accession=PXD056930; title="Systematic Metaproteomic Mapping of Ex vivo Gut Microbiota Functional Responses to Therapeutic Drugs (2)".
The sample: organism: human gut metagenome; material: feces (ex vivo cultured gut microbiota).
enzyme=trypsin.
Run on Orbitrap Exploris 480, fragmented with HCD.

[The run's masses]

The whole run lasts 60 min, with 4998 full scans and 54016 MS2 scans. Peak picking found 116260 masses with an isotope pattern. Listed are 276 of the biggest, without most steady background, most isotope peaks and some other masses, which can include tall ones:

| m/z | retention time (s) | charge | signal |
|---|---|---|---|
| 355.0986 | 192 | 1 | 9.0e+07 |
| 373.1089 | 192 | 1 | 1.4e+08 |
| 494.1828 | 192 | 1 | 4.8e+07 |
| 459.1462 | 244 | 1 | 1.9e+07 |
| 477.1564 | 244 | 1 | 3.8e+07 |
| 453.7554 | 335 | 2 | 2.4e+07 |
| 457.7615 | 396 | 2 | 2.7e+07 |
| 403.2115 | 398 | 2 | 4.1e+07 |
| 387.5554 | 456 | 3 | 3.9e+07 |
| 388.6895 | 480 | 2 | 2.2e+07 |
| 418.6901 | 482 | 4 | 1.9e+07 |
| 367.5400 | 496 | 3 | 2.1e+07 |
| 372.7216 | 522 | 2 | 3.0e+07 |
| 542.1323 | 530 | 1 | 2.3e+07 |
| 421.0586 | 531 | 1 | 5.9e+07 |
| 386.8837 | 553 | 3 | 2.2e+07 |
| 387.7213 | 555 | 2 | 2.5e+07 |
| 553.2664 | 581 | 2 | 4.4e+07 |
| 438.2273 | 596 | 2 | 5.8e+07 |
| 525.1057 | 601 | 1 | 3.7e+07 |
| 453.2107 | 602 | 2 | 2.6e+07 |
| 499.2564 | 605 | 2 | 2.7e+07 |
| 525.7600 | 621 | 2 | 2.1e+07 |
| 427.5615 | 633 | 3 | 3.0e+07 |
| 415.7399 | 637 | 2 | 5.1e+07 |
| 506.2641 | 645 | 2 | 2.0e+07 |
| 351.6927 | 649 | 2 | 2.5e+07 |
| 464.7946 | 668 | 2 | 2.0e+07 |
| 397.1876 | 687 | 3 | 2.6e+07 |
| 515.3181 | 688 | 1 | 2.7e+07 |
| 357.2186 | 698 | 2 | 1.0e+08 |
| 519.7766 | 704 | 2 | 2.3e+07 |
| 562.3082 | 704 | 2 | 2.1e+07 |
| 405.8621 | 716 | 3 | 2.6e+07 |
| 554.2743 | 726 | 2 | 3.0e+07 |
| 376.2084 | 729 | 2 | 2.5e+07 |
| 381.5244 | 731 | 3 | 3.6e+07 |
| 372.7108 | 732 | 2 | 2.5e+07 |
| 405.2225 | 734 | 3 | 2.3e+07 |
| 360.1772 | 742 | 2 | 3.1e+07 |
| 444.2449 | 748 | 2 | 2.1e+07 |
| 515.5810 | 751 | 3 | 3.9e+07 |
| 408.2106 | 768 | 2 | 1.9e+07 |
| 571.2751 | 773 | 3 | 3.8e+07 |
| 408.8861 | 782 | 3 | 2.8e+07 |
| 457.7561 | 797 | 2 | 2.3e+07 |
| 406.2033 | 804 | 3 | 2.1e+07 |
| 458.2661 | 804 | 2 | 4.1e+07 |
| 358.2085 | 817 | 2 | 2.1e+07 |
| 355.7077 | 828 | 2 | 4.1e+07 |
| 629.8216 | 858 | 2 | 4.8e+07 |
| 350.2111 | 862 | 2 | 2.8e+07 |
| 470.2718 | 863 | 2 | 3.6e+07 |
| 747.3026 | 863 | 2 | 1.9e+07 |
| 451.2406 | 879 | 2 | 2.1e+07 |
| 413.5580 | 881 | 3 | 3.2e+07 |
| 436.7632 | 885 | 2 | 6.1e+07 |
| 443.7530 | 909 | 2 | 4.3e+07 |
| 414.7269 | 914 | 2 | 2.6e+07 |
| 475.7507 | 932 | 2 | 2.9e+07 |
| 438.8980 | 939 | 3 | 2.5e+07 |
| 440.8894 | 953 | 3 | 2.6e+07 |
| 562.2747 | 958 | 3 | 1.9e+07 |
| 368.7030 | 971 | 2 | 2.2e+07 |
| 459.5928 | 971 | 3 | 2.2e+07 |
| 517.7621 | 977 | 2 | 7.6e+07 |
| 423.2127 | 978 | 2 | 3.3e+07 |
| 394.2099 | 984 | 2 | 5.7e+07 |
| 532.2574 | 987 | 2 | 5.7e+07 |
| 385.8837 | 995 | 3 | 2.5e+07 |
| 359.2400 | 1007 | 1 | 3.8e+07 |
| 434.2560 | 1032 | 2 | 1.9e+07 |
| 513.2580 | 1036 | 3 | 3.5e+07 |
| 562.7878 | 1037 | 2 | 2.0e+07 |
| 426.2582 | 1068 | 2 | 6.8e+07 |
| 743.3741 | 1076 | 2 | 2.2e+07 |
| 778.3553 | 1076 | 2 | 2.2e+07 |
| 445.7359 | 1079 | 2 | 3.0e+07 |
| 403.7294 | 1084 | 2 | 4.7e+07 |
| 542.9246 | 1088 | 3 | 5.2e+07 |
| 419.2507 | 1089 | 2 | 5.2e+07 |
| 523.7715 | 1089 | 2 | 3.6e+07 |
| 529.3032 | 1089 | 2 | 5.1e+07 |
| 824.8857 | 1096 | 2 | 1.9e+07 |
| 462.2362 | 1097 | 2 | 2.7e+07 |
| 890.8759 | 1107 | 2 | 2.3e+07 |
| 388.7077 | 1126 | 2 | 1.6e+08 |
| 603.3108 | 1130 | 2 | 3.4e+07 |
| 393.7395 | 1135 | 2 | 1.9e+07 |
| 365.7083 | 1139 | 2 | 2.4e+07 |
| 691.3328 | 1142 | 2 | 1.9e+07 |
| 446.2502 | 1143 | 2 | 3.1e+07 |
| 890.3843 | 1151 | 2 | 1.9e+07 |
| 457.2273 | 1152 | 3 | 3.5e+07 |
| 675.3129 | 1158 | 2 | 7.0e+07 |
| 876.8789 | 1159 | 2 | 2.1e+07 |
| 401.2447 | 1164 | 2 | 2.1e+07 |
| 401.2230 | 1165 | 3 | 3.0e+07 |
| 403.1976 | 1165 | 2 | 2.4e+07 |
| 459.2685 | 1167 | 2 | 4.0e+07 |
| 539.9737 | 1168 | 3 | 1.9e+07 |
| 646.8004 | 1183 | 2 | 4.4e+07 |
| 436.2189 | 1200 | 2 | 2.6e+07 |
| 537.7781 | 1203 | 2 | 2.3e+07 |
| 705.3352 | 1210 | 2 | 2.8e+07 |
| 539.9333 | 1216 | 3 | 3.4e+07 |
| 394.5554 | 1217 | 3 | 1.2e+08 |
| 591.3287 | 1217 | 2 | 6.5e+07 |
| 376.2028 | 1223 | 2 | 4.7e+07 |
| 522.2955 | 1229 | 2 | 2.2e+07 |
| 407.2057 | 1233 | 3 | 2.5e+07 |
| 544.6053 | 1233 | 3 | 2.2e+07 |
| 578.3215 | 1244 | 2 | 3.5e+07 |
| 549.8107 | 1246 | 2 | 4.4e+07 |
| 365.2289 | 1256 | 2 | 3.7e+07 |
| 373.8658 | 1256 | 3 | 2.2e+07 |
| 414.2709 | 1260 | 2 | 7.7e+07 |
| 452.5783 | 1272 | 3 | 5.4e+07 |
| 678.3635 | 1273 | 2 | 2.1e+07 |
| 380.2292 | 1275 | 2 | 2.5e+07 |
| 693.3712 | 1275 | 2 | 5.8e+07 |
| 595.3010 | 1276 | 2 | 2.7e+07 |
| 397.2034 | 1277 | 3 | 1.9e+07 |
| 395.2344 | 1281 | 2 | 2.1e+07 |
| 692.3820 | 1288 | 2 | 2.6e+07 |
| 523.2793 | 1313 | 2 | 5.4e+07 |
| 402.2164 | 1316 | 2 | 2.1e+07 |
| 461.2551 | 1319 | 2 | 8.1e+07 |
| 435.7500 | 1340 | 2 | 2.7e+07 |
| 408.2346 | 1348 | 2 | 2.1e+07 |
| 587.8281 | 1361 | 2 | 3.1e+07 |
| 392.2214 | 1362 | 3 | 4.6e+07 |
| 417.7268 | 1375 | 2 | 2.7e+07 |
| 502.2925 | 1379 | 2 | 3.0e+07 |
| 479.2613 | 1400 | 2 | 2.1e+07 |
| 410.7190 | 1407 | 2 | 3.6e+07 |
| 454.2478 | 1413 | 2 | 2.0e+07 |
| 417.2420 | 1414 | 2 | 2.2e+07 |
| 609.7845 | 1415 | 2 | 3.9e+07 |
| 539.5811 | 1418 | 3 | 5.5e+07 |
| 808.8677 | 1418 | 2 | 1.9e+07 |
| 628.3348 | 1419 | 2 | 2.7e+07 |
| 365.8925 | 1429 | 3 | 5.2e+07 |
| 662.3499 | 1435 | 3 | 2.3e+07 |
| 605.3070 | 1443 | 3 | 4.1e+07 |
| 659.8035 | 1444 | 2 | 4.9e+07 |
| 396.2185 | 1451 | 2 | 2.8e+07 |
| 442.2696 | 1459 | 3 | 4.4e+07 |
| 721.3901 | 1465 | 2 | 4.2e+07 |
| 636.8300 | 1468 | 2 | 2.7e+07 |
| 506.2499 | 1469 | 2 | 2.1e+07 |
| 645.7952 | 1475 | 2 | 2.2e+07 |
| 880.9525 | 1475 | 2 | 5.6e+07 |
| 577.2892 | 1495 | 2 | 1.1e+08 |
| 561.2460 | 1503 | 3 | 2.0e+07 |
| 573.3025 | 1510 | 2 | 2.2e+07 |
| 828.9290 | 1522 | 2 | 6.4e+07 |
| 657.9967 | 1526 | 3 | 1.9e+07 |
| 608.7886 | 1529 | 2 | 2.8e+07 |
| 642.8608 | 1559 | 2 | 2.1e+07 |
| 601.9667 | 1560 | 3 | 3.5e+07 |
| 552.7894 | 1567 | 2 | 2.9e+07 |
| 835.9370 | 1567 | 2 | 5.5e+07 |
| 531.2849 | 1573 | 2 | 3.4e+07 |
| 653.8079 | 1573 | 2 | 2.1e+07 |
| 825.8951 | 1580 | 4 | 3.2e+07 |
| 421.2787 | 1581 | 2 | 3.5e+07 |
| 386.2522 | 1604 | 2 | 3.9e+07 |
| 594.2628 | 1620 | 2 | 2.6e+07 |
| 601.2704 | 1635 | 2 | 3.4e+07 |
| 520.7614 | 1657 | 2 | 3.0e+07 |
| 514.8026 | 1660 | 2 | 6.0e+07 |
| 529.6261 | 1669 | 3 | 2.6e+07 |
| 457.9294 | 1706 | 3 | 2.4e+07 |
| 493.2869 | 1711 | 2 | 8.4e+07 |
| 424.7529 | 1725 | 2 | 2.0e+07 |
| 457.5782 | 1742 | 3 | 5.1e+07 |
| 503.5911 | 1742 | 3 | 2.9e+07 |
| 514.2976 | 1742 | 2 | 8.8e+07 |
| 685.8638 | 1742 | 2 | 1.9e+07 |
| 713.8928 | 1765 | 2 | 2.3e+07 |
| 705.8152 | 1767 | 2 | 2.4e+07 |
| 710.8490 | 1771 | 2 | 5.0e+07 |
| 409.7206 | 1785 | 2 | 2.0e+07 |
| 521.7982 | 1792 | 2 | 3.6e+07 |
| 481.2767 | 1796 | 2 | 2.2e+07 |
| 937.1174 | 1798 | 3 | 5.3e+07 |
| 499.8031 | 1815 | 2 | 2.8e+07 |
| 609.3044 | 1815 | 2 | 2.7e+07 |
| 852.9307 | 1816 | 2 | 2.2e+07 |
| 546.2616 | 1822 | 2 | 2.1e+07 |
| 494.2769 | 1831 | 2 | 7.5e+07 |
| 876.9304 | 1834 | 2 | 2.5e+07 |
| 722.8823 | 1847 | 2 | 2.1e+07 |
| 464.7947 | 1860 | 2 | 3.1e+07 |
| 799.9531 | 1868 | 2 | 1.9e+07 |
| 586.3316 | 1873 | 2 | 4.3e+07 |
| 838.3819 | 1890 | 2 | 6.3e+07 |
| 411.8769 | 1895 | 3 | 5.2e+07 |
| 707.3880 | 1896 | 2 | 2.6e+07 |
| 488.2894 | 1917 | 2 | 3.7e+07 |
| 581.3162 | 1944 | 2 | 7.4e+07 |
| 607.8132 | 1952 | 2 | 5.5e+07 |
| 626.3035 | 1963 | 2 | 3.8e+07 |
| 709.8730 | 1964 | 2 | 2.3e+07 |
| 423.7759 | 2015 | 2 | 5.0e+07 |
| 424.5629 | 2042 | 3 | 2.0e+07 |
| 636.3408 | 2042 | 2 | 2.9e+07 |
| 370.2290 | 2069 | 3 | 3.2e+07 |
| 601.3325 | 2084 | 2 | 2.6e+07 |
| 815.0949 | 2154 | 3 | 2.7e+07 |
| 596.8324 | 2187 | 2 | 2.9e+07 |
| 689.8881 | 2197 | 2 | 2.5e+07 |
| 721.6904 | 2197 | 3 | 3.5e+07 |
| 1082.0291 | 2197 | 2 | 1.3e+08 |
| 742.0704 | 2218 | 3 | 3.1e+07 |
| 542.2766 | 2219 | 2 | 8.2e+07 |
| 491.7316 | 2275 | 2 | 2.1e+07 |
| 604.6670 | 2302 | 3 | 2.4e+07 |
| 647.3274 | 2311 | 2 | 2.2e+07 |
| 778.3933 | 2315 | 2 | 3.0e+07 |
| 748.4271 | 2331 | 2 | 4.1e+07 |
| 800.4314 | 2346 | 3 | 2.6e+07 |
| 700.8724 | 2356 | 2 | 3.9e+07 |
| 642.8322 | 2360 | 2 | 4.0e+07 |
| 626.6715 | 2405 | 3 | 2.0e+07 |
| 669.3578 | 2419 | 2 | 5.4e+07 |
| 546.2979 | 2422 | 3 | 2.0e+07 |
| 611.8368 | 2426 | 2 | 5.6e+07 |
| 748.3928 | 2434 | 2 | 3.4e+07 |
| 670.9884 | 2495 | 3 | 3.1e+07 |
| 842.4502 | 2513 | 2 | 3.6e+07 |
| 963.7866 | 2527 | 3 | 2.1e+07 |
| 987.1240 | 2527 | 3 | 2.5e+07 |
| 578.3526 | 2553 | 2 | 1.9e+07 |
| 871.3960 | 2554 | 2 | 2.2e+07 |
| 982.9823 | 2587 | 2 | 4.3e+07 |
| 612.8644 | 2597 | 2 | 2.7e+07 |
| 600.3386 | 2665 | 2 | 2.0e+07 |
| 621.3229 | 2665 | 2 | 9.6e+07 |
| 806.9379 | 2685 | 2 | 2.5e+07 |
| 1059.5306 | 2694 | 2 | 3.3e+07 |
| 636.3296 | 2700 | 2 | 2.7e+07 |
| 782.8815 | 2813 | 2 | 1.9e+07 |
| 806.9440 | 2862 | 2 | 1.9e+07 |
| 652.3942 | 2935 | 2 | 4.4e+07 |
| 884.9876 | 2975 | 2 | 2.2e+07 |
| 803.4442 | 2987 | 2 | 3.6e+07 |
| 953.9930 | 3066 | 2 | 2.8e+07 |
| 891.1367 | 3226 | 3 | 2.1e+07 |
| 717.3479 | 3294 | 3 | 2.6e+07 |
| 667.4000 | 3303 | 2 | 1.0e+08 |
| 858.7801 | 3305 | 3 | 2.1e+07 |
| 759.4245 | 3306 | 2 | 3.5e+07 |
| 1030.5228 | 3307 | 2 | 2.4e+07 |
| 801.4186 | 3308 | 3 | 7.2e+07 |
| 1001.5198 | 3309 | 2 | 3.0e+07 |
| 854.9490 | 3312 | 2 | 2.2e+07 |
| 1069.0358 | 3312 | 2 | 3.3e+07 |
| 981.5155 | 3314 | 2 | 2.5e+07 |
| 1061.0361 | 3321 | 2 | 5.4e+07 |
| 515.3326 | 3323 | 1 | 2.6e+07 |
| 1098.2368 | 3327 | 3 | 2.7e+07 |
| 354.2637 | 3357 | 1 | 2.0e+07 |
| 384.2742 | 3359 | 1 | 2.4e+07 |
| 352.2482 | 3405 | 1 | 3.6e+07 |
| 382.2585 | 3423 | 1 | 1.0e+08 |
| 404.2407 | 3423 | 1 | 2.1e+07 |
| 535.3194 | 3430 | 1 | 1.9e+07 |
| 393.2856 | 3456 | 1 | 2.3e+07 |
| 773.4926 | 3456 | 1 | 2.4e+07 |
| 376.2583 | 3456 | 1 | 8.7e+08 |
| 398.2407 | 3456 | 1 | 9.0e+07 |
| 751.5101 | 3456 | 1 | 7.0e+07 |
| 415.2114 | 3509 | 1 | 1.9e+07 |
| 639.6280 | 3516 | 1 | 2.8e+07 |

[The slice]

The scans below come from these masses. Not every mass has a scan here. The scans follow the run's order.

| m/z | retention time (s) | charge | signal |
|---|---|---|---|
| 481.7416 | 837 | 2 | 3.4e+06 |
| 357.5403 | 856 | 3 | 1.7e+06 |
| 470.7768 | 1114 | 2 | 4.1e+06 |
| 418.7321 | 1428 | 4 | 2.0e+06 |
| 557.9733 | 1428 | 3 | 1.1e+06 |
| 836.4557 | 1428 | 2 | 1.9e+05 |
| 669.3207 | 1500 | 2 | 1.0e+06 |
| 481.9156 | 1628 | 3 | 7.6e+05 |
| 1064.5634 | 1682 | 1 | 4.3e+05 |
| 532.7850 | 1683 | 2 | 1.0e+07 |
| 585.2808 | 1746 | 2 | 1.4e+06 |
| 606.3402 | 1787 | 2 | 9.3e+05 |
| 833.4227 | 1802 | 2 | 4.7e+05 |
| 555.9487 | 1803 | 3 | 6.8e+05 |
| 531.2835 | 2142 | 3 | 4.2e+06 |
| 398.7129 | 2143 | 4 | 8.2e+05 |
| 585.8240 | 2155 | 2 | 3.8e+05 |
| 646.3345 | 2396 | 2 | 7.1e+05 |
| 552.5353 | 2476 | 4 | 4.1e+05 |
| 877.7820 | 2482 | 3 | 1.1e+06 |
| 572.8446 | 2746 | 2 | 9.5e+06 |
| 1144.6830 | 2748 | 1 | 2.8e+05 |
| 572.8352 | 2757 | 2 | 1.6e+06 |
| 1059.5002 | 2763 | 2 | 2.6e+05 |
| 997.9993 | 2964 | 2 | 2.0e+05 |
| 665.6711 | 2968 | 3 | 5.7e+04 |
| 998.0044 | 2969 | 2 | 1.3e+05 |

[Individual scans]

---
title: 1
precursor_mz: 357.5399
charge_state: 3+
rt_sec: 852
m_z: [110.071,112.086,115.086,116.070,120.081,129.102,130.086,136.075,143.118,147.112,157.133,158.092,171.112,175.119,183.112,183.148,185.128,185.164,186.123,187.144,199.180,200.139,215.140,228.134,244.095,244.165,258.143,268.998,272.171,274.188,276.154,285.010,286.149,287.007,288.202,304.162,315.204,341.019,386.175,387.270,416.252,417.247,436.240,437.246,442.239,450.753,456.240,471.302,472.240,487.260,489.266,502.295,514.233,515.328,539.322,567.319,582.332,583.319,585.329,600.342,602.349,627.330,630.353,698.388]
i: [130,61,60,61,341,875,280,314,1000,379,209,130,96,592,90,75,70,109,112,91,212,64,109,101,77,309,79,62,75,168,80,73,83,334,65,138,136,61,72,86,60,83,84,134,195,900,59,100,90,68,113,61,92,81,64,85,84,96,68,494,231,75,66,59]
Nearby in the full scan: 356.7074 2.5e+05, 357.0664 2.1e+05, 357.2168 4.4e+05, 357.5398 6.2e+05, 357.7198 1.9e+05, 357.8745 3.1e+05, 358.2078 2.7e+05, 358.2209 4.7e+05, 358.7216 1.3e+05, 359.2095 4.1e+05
Rank 1: GINRDQIVR
Confidence: 99%
Other contenders: none found
Matched peaks:
imm(R-NH3): 112.086
a_2: 143.118
y_1-NH3: 158.092
b_2: 171.112
y_1: 175.119
y_2: 274.188
internal NRD: 386.175
y_3: 387.270
y_7-NH3 2+: 442.239
y_7 2+: 450.753
internal NRDQ: 514.233
y_4: 515.328
y_5: 630.353

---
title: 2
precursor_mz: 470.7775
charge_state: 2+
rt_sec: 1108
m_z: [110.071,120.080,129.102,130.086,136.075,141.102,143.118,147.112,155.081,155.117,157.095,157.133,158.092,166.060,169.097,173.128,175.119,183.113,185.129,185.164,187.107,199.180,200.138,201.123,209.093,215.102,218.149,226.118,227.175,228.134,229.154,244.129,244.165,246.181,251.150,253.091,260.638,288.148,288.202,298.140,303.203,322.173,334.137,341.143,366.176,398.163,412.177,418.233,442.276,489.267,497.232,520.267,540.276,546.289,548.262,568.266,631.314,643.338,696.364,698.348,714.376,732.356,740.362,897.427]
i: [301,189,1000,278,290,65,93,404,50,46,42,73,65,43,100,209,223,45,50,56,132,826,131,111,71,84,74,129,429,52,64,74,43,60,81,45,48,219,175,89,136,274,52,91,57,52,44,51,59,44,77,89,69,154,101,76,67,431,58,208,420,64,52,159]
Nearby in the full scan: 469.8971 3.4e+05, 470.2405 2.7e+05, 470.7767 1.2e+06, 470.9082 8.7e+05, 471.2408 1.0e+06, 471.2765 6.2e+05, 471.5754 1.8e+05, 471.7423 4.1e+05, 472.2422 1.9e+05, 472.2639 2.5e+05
Rank 1: LIAPGADGVK
Confidence: 99%
Other contenders: none found
Matched peaks:
y_1-H2O: 129.102
y_1-NH3: 130.086
y_1: 147.112
a_2: 199.180
internal APG: 226.118
b_2: 227.175
y_2-NH3: 229.154
y_2: 246.181
y_3: 303.203
y_7 2+: 322.173
internal PGAD: 341.143
y_4: 418.233
y_5: 489.267
internal PGADGV: 497.232
y_6: 546.289
y_7: 643.338
y_8-H2O: 696.364
y_8: 714.376

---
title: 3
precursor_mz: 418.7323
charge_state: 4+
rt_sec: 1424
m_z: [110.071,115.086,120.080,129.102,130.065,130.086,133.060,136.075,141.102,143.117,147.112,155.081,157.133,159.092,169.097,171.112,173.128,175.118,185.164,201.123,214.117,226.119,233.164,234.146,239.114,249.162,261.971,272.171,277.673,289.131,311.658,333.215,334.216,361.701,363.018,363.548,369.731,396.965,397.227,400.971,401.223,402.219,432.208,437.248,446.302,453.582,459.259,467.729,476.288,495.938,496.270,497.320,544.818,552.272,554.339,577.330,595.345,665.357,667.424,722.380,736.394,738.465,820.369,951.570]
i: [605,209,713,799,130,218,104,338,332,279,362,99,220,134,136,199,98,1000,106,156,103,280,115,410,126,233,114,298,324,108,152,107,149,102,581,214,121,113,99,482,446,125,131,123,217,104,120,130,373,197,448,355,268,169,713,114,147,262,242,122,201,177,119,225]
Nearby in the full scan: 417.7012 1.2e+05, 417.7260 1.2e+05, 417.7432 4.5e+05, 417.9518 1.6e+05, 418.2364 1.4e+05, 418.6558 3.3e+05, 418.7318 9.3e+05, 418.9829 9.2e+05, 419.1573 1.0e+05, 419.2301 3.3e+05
Rank 1: APQWTHGGVALGPKPR
Confidence: 99%
Other contenders: none found
Matched peaks:
imm(H): 110.071
a_2: 141.102
imm(W): 159.092
b_2: 169.097
y_1: 175.118
internal GGV: 214.117
y_4 2+: 249.162
y_2: 272.171
y_5 2+: 277.673
y_6 2+: 334.216
y_11 3+: 363.548
y_7 2+: 369.731
y_12 3+: 397.227
y_15 4+: 400.971
y_15 4+ 13C: 401.223
y_13 3+: 459.259
b_9 2+: 467.729
y_10 2+: 476.288
y_4: 497.320
y_11 2+: 544.818
y_5: 554.339
y_12 2+: 595.345
y_6: 667.424
y_7: 738.465
y_10: 951.570

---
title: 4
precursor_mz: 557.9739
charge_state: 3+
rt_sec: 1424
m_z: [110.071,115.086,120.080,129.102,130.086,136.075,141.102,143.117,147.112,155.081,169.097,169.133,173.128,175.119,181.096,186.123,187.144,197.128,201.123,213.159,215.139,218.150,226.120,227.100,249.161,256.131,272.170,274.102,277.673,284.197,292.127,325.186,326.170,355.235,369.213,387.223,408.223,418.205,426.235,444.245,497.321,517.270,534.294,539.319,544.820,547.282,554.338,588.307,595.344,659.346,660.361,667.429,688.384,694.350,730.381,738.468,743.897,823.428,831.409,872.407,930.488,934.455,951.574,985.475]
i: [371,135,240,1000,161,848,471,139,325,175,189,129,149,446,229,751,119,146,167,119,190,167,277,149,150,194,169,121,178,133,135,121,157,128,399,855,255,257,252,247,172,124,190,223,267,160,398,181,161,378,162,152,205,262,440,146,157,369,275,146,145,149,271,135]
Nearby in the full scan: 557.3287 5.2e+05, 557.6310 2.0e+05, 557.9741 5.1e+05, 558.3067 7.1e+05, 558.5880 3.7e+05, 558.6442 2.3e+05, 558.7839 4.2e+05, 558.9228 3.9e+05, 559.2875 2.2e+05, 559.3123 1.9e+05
The same neutral mass as scan 3, at another charge and at about the same time. The peaks in common include scan 3's y_4 2+, y_5, y_5 2+, y_6, y_7, y_10, y_11 2+ and y_12 2+.
Rank 1: APQWTHGGVALGPKPR
Confidence: 99%
Other contenders: none found
Matched peaks:
imm(H): 110.071
a_2: 141.102
b_2: 169.097
y_1: 175.119
y_4 2+: 249.161
y_2: 272.170
y_5 2+: 277.673
internal VAL: 284.197
y_4: 497.321
y_15 3+: 534.294
y_11 2+: 544.820
y_5: 554.338
b_12 2+: 588.307
y_12 2+: 595.344
y_6: 667.429
y_13 2+: 688.384
y_7: 738.468
y_14-NH3 2+: 743.897
b_9: 934.455
y_10: 951.574

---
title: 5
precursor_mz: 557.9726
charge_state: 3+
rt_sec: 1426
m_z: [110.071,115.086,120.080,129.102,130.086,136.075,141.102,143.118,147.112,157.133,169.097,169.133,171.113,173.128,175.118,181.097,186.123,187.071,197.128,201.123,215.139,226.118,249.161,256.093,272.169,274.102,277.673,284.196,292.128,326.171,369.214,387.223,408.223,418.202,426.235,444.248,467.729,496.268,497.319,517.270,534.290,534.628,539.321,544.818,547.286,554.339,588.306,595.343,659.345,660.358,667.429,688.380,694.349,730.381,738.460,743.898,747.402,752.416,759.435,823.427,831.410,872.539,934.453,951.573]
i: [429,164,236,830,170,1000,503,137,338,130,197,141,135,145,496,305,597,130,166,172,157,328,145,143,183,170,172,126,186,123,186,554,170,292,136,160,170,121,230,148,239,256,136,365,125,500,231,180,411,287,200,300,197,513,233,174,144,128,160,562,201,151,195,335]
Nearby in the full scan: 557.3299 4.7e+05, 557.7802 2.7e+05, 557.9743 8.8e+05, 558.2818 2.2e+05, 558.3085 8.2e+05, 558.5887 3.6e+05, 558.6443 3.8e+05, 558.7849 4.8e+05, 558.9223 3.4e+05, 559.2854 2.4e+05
The same precursor as scan 4 and at about the same time. Shared peaks include scan 4's y_5 2+, y_6, y_7, y_10, y_11 2+, y_12 2+, y_13 2+ and y_15 3+.
Rank 1: APQWTHGGVALGPKPR
Confidence: 99%
Other contenders: none found
Matched peaks:
imm(H): 110.071
a_2: 141.102
b_2: 169.097
y_1: 175.118
y_4 2+: 249.161
y_2: 272.169
y_5 2+: 277.673
internal VAL: 284.196
b_9 2+: 467.729
y_4: 497.319
y_15 3+: 534.290
y_15 3+ 13C: 534.628
y_11 2+: 544.818
y_5: 554.339
b_12 2+: 588.306
y_12 2+: 595.343
y_6: 667.429
y_13 2+: 688.380
y_7: 738.460
y_14-NH3 2+: 743.898
y_14 2+: 752.416
b_9: 934.453
y_10: 951.573

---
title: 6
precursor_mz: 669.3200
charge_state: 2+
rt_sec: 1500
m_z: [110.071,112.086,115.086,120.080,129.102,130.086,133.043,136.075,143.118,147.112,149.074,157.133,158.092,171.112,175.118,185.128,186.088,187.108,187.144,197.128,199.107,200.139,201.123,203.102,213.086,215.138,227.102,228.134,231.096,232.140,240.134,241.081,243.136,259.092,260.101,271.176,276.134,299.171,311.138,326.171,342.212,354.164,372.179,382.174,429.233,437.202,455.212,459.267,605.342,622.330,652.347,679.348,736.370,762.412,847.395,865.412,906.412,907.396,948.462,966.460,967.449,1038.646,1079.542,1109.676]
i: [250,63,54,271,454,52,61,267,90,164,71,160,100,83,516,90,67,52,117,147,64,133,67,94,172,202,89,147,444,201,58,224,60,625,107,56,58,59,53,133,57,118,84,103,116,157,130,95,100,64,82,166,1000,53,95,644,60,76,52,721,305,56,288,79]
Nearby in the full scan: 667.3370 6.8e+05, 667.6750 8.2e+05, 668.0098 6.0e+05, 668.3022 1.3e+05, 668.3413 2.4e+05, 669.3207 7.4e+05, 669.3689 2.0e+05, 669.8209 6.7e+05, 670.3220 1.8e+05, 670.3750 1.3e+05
Rank 1: EELTEGGYNIGR
Confidence: 99%
Other contenders: none found
Matched peaks:
imm(R-NH3): 112.086
imm(Y): 136.075
internal IG-CO: 143.118
y_1-NH3: 158.092
internal IG: 171.112
y_1: 175.118
internal LT-CO: 187.144
internal LT-H2O: 197.128
internal NI-CO: 200.139
internal LT: 215.138
internal NI: 228.134
a_2: 231.096
y_2: 232.140
b_2-H2O: 241.081
b_2: 259.092
b_3-H2O: 354.164
b_3: 372.179
b_4-H2O: 455.212
y_4: 459.267
y_5: 622.330
y_6: 679.348
y_7: 736.370
y_8-H2O: 847.395
y_8: 865.412
y_9: 966.460
y_10: 1079.542

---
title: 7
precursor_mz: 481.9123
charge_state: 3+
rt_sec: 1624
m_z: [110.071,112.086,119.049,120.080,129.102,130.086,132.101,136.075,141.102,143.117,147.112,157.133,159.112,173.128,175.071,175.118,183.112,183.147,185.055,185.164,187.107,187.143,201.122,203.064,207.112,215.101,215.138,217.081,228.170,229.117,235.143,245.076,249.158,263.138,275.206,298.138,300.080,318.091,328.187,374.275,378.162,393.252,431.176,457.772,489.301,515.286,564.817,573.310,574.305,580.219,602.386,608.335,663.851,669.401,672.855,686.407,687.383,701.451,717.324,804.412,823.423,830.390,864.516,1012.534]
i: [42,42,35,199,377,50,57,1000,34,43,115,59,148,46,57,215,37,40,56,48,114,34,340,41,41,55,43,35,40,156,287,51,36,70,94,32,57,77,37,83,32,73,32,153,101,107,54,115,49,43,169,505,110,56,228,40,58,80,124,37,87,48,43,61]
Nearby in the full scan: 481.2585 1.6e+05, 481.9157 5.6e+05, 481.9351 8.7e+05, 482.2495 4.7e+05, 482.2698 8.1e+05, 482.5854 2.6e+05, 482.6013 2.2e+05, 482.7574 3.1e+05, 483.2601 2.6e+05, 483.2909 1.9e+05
Rank 1: YVDSDYVLDVKK
Confidence: 90%
Other contenders: none found
Matched peaks:
y_1-H2O: 129.102
y_1-NH3: 130.086
imm(Y): 136.075
y_1: 147.112
a_2: 235.143
b_2: 263.138
y_2: 275.206
internal DSD-H2O: 300.080
internal DSD: 318.091
internal VLD: 328.187
y_3: 374.275
b_3: 378.162
y_4: 489.301
b_5: 580.219
y_5: 602.386
y_6: 701.451
y_7: 864.516

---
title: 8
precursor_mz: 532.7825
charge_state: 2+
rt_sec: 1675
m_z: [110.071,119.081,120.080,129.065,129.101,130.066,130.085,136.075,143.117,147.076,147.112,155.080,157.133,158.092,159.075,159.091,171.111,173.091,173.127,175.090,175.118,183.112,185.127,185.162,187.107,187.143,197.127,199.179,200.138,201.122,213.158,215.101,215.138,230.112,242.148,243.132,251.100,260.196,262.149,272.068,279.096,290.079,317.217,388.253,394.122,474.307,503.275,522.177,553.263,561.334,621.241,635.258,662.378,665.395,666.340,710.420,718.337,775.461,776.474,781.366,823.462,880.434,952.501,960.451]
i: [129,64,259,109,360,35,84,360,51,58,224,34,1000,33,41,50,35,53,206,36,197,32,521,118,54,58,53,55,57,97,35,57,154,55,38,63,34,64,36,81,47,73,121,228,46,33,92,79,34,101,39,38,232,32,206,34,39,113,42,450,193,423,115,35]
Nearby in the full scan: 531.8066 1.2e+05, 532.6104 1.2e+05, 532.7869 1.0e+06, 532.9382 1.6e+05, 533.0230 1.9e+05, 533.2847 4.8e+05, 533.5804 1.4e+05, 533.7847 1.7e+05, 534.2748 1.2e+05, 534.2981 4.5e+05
Rank 1: ALVDYDAGLK
Confidence: 99%
Other contenders: none found
Matched peaks:
internal AG: 129.065
y_1-H2O: 129.101
y_1-NH3: 130.085
imm(Y): 136.075
internal GL-CO: 143.117
y_1: 147.112
a_2: 157.133
internal GL: 171.111
b_2: 185.127
internal LV-CO: 185.162
internal VD-CO: 187.107
internal LV: 213.158
internal VD: 215.101
internal AGL: 242.148
internal DY-CO: 251.100
y_2: 260.196
internal DY: 279.096
y_3: 317.217
y_4: 388.253
internal DYD: 394.122
y_5: 503.275
y_6: 666.340
y_7: 781.366
y_8: 880.434

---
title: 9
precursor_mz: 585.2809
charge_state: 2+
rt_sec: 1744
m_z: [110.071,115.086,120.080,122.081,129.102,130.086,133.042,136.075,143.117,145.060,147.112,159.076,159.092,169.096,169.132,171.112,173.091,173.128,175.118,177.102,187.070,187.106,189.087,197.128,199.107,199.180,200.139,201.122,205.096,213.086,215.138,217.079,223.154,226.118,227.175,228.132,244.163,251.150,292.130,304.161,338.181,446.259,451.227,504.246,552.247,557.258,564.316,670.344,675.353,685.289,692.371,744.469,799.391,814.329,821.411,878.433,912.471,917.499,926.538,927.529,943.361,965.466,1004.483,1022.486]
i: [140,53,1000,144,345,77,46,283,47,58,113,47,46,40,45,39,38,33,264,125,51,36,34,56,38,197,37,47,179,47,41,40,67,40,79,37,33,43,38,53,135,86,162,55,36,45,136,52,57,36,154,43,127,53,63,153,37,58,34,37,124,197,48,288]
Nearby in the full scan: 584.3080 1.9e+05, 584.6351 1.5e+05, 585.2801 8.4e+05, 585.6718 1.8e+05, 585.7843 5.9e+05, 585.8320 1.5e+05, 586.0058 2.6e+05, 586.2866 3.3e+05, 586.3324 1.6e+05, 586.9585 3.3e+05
Rank 1: FGSGEQIFER
Confidence: 99%
Other contenders: none found
Matched peaks:
imm(F): 120.080
internal GS: 145.060
internal GE-CO: 159.076
y_1: 175.118
a_2: 177.102
internal GE: 187.070
b_2: 205.096
b_3: 292.130
y_2: 304.161
y_3: 451.227
y_4: 564.316
y_5: 692.371
y_6: 821.411
y_7: 878.433
y_8: 965.466
y_9-H2O: 1004.483
y_9: 1022.486

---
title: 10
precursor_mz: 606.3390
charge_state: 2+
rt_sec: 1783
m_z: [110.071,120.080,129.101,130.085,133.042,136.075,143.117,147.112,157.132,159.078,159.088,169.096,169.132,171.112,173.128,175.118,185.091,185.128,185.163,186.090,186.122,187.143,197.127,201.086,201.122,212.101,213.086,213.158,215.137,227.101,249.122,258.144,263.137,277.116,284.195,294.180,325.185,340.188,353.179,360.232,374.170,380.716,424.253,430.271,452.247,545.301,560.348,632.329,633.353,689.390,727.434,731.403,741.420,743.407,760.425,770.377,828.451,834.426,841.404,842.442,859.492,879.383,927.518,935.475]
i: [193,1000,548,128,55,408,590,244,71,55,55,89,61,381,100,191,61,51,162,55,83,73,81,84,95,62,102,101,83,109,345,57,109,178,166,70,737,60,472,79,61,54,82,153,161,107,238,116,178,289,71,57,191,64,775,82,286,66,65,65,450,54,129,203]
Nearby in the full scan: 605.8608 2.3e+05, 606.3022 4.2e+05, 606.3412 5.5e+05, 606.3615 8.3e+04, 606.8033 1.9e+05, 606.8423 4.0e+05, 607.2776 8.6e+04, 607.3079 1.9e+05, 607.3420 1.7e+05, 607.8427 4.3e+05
Rank 1: [Gln->pyro-Glu]-QAGIVAESIGRK
Confidence: 99%
Other contenders: none found
Matched peaks:
y_1-H2O: 129.101
y_1-NH3: 130.085
y_1: 147.112
a_3: 212.101
internal SIG: 258.144
internal IVA: 284.195
a_4: 325.185
b_4: 353.179
y_3: 360.232
y_7 2+: 380.716
a_5: 424.253
b_5: 452.247
y_5: 560.348
y_6: 689.390
y_7: 760.425
b_9-H2O: 834.426
y_8: 859.492

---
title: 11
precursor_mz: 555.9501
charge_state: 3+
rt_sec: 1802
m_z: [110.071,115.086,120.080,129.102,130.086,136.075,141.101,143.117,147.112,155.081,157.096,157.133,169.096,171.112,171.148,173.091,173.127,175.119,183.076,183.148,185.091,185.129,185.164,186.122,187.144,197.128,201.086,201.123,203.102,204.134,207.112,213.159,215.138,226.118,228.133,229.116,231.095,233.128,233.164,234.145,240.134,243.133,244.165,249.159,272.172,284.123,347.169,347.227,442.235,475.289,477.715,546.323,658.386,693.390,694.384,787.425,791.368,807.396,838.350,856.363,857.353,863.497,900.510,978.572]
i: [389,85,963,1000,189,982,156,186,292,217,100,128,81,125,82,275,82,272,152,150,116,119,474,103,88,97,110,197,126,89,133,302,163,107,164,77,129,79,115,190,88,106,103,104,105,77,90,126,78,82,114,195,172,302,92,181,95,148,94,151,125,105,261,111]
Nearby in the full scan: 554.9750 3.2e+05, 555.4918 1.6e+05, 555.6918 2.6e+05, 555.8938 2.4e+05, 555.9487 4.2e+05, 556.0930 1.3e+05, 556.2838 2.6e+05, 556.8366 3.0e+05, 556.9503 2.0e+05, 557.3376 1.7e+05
Rank 1: EATEEDKAVFAQLSK
Confidence: 99%
Other contenders: none found
Matched peaks:
imm(F): 120.080
y_1-H2O: 129.102
y_1-NH3: 130.086
y_1: 147.112
a_2: 173.091
b_2-H2O: 183.076
b_2: 201.086
y_2: 234.145
b_3-H2O: 284.123
internal FAQ: 347.169
y_3: 347.227
y_4: 475.289
y_5: 546.323
y_6: 693.390
b_8-H2O: 856.363
b_8-NH3: 857.353
y_8: 863.497

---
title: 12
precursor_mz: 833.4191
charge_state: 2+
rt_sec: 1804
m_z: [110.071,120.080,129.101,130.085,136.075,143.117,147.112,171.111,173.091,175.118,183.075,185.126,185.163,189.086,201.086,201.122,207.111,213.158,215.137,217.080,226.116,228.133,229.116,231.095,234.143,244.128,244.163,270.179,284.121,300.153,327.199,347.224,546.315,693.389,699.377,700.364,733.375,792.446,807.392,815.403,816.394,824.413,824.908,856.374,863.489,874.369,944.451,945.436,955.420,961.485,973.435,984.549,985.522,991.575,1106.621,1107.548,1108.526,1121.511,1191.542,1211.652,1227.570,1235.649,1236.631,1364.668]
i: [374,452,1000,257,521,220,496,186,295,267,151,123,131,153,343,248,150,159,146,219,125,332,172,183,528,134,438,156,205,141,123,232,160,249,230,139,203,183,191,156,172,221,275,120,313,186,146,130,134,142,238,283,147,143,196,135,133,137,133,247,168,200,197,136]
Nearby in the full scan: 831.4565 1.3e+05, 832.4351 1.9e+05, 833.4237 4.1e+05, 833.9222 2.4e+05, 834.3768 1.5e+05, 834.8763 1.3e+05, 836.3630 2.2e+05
Same neutral mass as scan 11, at another charge and at about the same time. Shared peaks include that scan's b_2, y_1, y_2, y_3, y_5, y_6 and y_8.
Rank 1: EATEEDKAVFAQLSK
Confidence: 99%
Other contenders: none found
Matched peaks:
imm(F): 120.080
y_1-H2O: 129.101
y_1-NH3: 130.085
internal AV-CO: 143.117
y_1: 147.112
internal AV: 171.111
a_2: 173.091
b_2-H2O: 183.075
b_2: 201.086
internal LS: 201.122
internal TE: 231.095
y_2: 234.143
internal DK: 244.128
b_3-H2O: 284.121
y_3: 347.224
y_5: 546.315
y_6: 693.389
y_13 2+: 733.375
y_7: 792.446
precursor-H2O 2+: 824.413
precursor-NH3 2+: 824.908
b_8-H2O: 856.374
y_8: 863.489
b_8: 874.369
a_9: 945.436
b_9-H2O: 955.420
b_9: 973.435
y_9: 991.575
y_10: 1106.621
b_11: 1191.542
y_11: 1235.649
y_12: 1364.668

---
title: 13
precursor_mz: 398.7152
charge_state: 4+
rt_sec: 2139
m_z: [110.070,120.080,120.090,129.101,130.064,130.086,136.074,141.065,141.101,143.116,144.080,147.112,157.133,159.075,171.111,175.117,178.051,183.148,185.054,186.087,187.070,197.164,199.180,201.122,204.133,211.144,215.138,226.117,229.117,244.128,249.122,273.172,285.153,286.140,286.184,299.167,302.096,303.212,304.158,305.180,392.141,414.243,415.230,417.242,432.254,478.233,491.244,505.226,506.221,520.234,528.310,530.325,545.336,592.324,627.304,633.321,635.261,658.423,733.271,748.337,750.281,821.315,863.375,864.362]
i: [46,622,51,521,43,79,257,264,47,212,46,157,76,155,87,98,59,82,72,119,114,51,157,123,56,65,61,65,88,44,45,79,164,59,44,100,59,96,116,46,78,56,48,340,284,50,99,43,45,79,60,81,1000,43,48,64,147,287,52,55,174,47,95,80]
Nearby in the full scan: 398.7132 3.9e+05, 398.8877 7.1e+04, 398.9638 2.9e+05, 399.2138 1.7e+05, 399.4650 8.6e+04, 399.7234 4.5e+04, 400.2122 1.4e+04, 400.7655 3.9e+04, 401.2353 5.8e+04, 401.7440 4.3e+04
Rank 1: ADDKFEDLILERK
Confidence: 99%
Other contenders: none found
Matched peaks:
imm(F): 120.080
y_1-H2O: 129.101
y_1-NH3: 130.086
y_1: 147.112
a_2: 159.075
b_2: 187.070
y_4 2+: 273.172
y_2-NH3: 286.184
b_3: 302.096
y_2: 303.212
internal FED: 392.141
y_3-H2O: 414.243
y_3-NH3: 415.230
y_3: 432.254
internal FEDL: 505.226
internal DDKF: 506.221
internal DKFE: 520.234
y_4-NH3: 528.310
y_4: 545.336
y_5: 658.423

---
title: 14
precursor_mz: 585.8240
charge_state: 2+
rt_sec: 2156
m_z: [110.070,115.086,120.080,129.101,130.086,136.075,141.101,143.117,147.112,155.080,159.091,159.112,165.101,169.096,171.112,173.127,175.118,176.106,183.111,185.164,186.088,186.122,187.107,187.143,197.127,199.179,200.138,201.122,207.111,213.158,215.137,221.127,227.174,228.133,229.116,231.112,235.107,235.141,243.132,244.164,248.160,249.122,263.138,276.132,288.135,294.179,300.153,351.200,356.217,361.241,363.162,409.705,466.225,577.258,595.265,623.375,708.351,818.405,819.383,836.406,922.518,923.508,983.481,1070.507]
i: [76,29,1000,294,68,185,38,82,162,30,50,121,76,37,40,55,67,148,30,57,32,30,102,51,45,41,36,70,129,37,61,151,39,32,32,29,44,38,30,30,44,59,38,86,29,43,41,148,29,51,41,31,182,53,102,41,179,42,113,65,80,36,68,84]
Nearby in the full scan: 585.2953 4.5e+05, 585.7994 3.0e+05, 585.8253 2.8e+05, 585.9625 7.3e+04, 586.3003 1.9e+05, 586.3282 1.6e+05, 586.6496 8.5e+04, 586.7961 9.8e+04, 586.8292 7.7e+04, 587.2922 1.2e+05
Rank 1: FTAQ[Deamidated]VYVLTK
Confidence: 70%
Other contenders: none found
Matched peaks:
imm(F): 120.080
y_1-H2O: 129.101
y_1-NH3: 130.086
imm(Y): 136.075
y_1: 147.112
a_2: 221.127
b_2-H2O: 231.112
y_2: 248.160
b_2: 249.122
internal AQ[Deamidated]V: 300.153
y_3: 361.241
y_5: 623.375
y_8: 922.518

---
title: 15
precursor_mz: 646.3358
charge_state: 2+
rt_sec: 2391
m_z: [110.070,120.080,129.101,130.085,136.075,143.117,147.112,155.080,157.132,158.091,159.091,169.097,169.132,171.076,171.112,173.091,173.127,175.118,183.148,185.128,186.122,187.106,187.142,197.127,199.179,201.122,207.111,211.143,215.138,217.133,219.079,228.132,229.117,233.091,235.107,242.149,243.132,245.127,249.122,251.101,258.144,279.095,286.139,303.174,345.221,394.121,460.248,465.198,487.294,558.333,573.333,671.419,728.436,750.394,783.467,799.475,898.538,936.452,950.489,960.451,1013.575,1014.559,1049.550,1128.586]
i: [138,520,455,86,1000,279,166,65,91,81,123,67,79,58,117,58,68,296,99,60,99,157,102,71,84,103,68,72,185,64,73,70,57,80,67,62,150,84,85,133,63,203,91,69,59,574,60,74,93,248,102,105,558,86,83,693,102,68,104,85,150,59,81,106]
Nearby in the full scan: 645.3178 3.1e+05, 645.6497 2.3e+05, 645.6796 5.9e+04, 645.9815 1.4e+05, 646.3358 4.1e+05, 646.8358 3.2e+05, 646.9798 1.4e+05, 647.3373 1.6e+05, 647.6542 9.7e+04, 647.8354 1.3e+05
Rank 1: YDDVAGLAALAGR
Confidence: 99%
Other contenders: none found
Matched peaks:
imm(Y): 136.075
internal VA-CO: 143.117
internal LA-CO: 157.132
y_1-NH3: 158.091
internal VA: 171.112
y_1: 175.118
internal LA: 185.128
internal VAG: 228.132
internal AGL: 242.149
a_2: 251.101
b_2: 279.095
internal DVA: 286.139
y_3: 303.174
b_3: 394.121
y_5: 487.294
y_6: 558.333
y_7: 671.419
y_8: 728.436
y_9: 799.475
y_10: 898.538
y_11: 1013.575
y_12: 1128.586

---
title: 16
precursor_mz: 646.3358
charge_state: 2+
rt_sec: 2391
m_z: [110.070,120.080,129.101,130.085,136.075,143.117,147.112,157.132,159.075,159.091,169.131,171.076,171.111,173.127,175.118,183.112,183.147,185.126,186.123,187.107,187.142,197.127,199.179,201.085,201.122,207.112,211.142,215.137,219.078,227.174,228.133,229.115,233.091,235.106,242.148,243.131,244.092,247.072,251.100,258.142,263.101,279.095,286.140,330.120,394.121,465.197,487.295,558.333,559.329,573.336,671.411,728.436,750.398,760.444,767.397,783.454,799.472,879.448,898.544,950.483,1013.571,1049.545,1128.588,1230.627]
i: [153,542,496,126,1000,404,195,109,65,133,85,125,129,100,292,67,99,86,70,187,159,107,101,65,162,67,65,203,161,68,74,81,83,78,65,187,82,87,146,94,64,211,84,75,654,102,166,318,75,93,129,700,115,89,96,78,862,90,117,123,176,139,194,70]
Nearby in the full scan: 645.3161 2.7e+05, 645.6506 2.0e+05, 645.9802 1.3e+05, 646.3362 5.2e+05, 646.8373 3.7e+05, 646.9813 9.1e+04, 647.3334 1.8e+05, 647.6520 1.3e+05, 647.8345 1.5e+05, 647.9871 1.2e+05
Same precursor as scan 15 and at about the same time. Shared peaks include that scan's y_5, y_6, y_7, y_8, y_9, y_10, y_11 and y_12.
Rank 1: YDDVAGLAALAGR
Confidence: 99%
Other contenders: none found
Matched peaks:
imm(Y): 136.075
internal VA-CO: 143.117
internal LA-CO: 157.132
internal VA: 171.111
y_1: 175.118
internal LA: 185.126
internal VAG: 228.133
internal AGL: 242.148
a_2: 251.100
b_2: 279.095
internal DVA: 286.140
b_3: 394.121
y_5: 487.295
y_6: 558.333
y_7: 671.411
y_8: 728.436
y_9: 799.472
y_10: 898.544
y_11: 1013.571
y_12: 1128.588

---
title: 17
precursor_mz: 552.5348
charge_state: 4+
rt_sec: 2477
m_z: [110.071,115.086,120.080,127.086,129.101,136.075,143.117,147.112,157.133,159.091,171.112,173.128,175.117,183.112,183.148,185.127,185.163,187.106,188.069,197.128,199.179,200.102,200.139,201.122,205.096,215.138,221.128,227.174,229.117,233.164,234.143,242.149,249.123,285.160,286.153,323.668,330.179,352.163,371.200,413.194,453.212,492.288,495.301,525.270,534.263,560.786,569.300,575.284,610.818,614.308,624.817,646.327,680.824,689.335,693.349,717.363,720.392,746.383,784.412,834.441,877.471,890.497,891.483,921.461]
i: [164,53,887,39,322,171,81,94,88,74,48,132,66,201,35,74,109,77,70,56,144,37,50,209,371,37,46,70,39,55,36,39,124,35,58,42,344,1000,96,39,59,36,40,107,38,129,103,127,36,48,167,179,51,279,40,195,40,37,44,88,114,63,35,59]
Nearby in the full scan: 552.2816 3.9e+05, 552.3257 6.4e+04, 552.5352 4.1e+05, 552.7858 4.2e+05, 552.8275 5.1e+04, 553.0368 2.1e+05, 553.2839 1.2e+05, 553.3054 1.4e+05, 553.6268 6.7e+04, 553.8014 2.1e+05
Rank 1: KAAIDDAVHQAQELAAGFHSK
Confidence: 99%
Other contenders: none found
Matched peaks:
imm(H): 110.071
imm(F): 120.080
b_3-H2O 2+: 127.086
y_1-H2O: 129.101
y_1: 147.112
b_2-NH3: 183.112
internal AAG: 200.102
b_2: 200.139
y_2: 234.143
y_6 2+: 323.668
y_3: 371.200
internal AGFH: 413.194
b_10 2+: 525.270
b_11 2+: 560.786
y_5: 575.284
b_6: 614.308
b_12 2+: 624.817
y_6: 646.327
b_13-NH3 2+: 680.824
b_13 2+: 689.335
y_7: 717.363
b_8: 784.412
b_9: 921.461

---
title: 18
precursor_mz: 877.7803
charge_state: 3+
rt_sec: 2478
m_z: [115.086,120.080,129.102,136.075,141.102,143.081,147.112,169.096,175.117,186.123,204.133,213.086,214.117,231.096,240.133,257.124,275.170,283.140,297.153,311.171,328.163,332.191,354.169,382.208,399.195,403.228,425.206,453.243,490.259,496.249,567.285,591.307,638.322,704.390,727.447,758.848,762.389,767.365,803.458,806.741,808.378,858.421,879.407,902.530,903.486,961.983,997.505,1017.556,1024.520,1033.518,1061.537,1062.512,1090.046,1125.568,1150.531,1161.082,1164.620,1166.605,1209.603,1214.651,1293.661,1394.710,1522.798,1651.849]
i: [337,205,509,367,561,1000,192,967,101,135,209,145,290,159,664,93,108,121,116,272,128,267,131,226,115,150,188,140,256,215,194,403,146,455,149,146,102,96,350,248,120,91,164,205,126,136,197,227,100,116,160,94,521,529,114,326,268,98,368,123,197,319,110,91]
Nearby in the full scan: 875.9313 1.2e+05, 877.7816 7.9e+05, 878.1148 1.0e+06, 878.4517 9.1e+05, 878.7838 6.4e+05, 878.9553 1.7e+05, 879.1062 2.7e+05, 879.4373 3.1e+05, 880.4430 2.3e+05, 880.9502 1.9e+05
Rank 1: AAAPAAGGAAAAEEKTEFDVVLTSAGAGK
Confidence: 99%
Other contenders: none found
Matched peaks:
a_2: 115.086
imm(F): 120.080
y_1-H2O: 129.102
internal AP-CO: 141.102
b_2: 143.081
y_1: 147.112
internal AP: 169.096
a_3: 186.123
y_2: 204.133
internal TE-H2O: 213.086
b_3: 214.117
internal TE: 231.096
internal AAP: 240.133
internal AAGG: 257.124
y_3: 275.170
internal PAAG: 297.153
b_4: 311.171
y_4: 332.191
b_5: 382.208
y_5: 403.228
b_6: 453.243
y_6: 490.259
b_8: 567.285
y_7: 591.307
b_9: 638.322
y_8: 704.390
b_11-H2O: 762.389
y_9: 803.458
y_26 3+: 806.741
y_10: 902.530
y_19 2+: 961.983
y_20 2+: 997.505
y_11: 1017.556
y_22 2+: 1061.537
y_23 2+: 1090.046
y_24 2+: 1125.568
y_25 2+: 1161.082
y_12: 1164.620
y_26 2+: 1209.603
y_13: 1293.661
y_14: 1394.710
y_15: 1522.798
y_16: 1651.849

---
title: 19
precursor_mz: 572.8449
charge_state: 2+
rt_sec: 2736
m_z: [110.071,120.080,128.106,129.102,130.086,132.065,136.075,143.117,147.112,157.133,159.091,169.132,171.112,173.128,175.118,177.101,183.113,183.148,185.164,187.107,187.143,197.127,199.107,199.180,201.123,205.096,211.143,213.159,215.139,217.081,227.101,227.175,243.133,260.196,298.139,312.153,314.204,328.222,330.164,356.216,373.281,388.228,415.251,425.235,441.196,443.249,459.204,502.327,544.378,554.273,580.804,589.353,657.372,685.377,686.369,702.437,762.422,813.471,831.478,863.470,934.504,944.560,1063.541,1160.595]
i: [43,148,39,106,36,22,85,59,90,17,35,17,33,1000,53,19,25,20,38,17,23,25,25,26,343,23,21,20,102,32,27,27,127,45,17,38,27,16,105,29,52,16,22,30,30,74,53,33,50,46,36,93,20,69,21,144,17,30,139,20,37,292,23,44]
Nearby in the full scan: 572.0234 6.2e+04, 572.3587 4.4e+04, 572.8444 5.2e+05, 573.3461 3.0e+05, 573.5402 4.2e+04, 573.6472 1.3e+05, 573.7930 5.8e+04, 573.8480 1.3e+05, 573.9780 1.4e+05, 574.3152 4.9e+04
Rank 1: TVLEISELIK
Confidence: 99%
Other contenders: none found
Matched peaks:
y_1-H2O: 129.102
y_1-NH3: 130.086
y_1: 147.112
a_2: 173.128
b_2-H2O: 183.113
internal VL-CO: 185.164
internal LI-CO: 199.180
b_2: 201.123
internal VL: 213.159
internal LE-CO: 215.139
internal SE: 217.081
internal LI: 227.175
internal LE: 243.133
y_2: 260.196
internal EIS-H2O: 312.153
b_3: 314.204
internal EIS: 330.164
internal LEI: 356.216
y_3: 373.281
a_4: 415.251
b_4-H2O: 425.235
b_4: 443.249
internal EISE: 459.204
y_5: 589.353
y_6: 702.437
y_7-H2O: 813.471
y_7: 831.478
y_8: 944.560

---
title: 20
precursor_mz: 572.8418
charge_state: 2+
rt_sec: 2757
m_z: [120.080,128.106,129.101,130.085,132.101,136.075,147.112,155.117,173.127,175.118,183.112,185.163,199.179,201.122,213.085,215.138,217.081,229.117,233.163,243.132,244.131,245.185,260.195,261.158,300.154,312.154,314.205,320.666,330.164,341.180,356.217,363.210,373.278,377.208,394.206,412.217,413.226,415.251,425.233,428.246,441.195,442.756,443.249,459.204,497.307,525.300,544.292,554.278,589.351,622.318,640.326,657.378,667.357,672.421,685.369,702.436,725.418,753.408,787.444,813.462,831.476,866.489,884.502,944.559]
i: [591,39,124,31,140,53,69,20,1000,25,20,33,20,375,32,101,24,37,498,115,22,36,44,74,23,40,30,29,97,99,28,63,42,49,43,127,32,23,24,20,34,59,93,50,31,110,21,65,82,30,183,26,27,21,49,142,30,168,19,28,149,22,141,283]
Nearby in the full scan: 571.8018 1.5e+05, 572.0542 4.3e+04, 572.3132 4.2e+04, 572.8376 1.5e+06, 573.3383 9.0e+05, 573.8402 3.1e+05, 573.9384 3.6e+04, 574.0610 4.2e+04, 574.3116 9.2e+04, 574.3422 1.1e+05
The same precursor as scan 19 and at about the same time. Recurring here: that scan's b_4, y_1, y_2, y_3, y_5, y_6, y_7 and y_8.
Rank 1: TVLEISELIK
Confidence: 99%
Other contenders: none found
Matched peaks:
y_1-H2O: 129.101
y_1-NH3: 130.085
y_1: 147.112
a_2: 173.127
b_2-H2O: 183.112
b_2: 201.122
y_2: 260.195
internal EIS-H2O: 312.154
b_3: 314.205
internal EIS: 330.164
internal LEI: 356.217
y_3: 373.278
a_4: 415.251
b_4-H2O: 425.233
b_4: 443.249
internal EISE: 459.204
y_5: 589.351
y_6: 702.436
y_7-H2O: 813.462
y_7: 831.476
y_8: 944.559

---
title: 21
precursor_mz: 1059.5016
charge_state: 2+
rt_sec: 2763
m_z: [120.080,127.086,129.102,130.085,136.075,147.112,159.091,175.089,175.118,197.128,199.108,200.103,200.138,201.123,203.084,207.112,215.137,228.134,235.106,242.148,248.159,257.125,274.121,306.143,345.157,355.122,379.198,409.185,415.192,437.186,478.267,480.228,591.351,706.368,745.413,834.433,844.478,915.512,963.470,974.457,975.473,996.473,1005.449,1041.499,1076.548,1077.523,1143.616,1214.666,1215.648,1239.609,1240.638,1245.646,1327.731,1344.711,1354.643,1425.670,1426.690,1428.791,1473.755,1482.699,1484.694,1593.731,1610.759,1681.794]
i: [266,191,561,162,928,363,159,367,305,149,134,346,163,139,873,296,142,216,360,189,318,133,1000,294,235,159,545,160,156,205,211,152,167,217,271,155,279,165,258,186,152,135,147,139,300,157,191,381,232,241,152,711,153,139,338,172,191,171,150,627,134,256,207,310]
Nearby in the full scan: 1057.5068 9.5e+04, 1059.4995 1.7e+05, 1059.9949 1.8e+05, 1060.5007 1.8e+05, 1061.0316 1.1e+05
Rank 1: AMAYAQGADYLEQDLVMTK
Confidence: 99%
Other contenders: none found
Matched peaks:
y_1-H2O: 129.102
y_1-NH3: 130.085
imm(Y): 136.075
y_1: 147.112
a_2: 175.089
internal AQ: 200.103
b_2: 203.084
internal AY-CO: 207.112
internal AY: 235.106
y_2: 248.159
b_3: 274.121
internal AYA: 306.143
y_3: 379.198
a_4: 409.185
b_4: 437.186
y_4: 478.267
y_5: 591.351
y_6: 706.368
y_7: 834.433
y_8: 963.470
y_9: 1076.548
y_10: 1239.609
y_11: 1354.643
y_12: 1425.670
y_13: 1482.699
y_14-NH3: 1593.731
y_14: 1610.759
y_15: 1681.794
Looks chimeric with: SGETEDATIADLAVGTAAGQIK (2+, m/z 1059.54): y_8 745.413, y_9 844.478, y_10 915.512, y_13 1214.666, y_15 1428.791

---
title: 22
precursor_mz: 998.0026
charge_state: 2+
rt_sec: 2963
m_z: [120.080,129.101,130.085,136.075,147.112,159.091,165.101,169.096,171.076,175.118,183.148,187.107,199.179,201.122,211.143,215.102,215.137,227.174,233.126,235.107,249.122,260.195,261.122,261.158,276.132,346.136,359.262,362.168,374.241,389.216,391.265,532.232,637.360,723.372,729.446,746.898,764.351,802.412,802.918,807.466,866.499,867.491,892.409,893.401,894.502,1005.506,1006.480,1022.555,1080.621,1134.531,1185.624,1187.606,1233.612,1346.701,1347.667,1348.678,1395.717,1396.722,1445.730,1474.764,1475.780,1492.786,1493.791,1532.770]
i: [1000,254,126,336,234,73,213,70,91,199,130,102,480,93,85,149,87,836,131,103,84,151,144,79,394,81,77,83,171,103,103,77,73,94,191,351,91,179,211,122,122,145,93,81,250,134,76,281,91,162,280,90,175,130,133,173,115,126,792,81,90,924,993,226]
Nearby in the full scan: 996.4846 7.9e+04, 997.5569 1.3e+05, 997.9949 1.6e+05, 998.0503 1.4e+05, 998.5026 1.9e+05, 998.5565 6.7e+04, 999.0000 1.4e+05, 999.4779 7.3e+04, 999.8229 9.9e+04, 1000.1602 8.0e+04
Rank 1: VDFTSPYYQSGLSYLVR
Confidence: 90%
Other contenders: none found
Matched peaks:
imm(F): 120.080
imm(Y): 136.075
y_1: 175.118
a_2: 187.107
b_2: 215.102
b_3: 362.168
b_5-H2O: 532.232
y_5: 637.360
y_12 2+: 723.372
y_7: 807.466
y_8: 894.502
y_9: 1022.555
y_10: 1185.624
y_11: 1348.678
y_12: 1445.730
y_13: 1532.770
Looks chimeric with: ILFQPGEETLHGALEVLK (2+, m/z 997.55): y_1 147.112, b_2 227.174, y_2 260.195, y_3 359.262, b_3 374.241, y_7 729.446, y_8 866.499, y_14 1492.786

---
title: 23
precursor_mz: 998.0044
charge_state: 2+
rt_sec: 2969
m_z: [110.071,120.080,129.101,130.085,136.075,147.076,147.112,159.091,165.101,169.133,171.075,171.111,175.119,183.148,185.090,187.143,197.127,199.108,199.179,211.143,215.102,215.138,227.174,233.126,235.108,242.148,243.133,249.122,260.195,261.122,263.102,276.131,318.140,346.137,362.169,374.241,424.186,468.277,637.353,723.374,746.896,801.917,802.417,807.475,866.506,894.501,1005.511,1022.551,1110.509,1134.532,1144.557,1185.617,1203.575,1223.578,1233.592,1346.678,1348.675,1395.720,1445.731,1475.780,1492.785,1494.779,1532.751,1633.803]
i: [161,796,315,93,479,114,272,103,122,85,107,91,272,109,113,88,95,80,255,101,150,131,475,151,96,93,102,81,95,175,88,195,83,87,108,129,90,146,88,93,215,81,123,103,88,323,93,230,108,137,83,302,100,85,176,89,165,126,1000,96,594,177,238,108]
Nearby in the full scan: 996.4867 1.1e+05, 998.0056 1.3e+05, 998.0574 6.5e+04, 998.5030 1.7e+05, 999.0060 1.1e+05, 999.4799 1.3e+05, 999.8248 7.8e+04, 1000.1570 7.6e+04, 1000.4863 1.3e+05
The same precursor as scan 22 and at about the same time. Recurring here: that scan's y_7, y_8, y_9, y_10, y_11, y_12, y_12 2+ and y_13.
Rank 1: VDFTSPYYQSGLSYLVR
Confidence: 90%
Other contenders: none found
Matched peaks:
imm(F): 120.080
imm(Y): 136.075
y_1: 175.119
b_2: 215.102
b_3: 362.169
internal PYY: 424.186
y_5: 637.353
y_12 2+: 723.374
y_7: 807.475
y_8: 894.501
y_9-NH3: 1005.511
y_9: 1022.551
y_10: 1185.617
y_11: 1348.675
y_12: 1445.731
y_13: 1532.751
y_14: 1633.803

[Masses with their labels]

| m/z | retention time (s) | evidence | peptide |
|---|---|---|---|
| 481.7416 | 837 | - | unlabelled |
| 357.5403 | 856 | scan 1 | GINRDQIVR |
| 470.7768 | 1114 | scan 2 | LIAPGADGVK |
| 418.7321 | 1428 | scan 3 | APQWTHGGVALGPKPR |
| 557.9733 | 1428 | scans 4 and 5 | APQWTHGGVALGPKPR |
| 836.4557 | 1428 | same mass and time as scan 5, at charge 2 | APQWTHGGVALGPKPR |
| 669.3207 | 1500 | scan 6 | EELTEGGYNIGR |
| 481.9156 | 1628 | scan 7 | YVDSDYVLDVKK |
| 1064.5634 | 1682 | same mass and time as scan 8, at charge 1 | ALVDYDAGLK |
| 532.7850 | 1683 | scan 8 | ALVDYDAGLK |
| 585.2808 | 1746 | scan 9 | FGSGEQIFER |
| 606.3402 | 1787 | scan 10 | [Gln->pyro-Glu]-QAGIVAESIGRK |
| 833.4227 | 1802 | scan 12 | EATEEDKAVFAQLSK |
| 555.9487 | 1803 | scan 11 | EATEEDKAVFAQLSK |
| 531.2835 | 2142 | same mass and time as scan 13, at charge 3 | ADDKFEDLILERK |
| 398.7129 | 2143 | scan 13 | ADDKFEDLILERK |
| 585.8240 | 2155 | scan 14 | FTAQ[Deamidated]VYVLTK (uncertain) |
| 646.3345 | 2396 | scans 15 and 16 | YDDVAGLAALAGR |
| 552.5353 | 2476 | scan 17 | KAAIDDAVHQAQELAAGFHSK |
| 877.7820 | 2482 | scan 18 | AAAPAAGGAAAAEEKTEFDVVLTSAGAGK |
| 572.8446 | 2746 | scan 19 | TVLEISELIK |
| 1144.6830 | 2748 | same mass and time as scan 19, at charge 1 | TVLEISELIK |
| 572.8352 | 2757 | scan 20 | TVLEISELIK |
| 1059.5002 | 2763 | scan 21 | AMAYAQGADYLEQDLVMTK |
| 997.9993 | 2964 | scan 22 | VDFTSPYYQSGLSYLVR |
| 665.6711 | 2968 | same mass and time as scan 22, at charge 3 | VDFTSPYYQSGLSYLVR |
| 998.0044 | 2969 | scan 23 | VDFTSPYYQSGLSYLVR |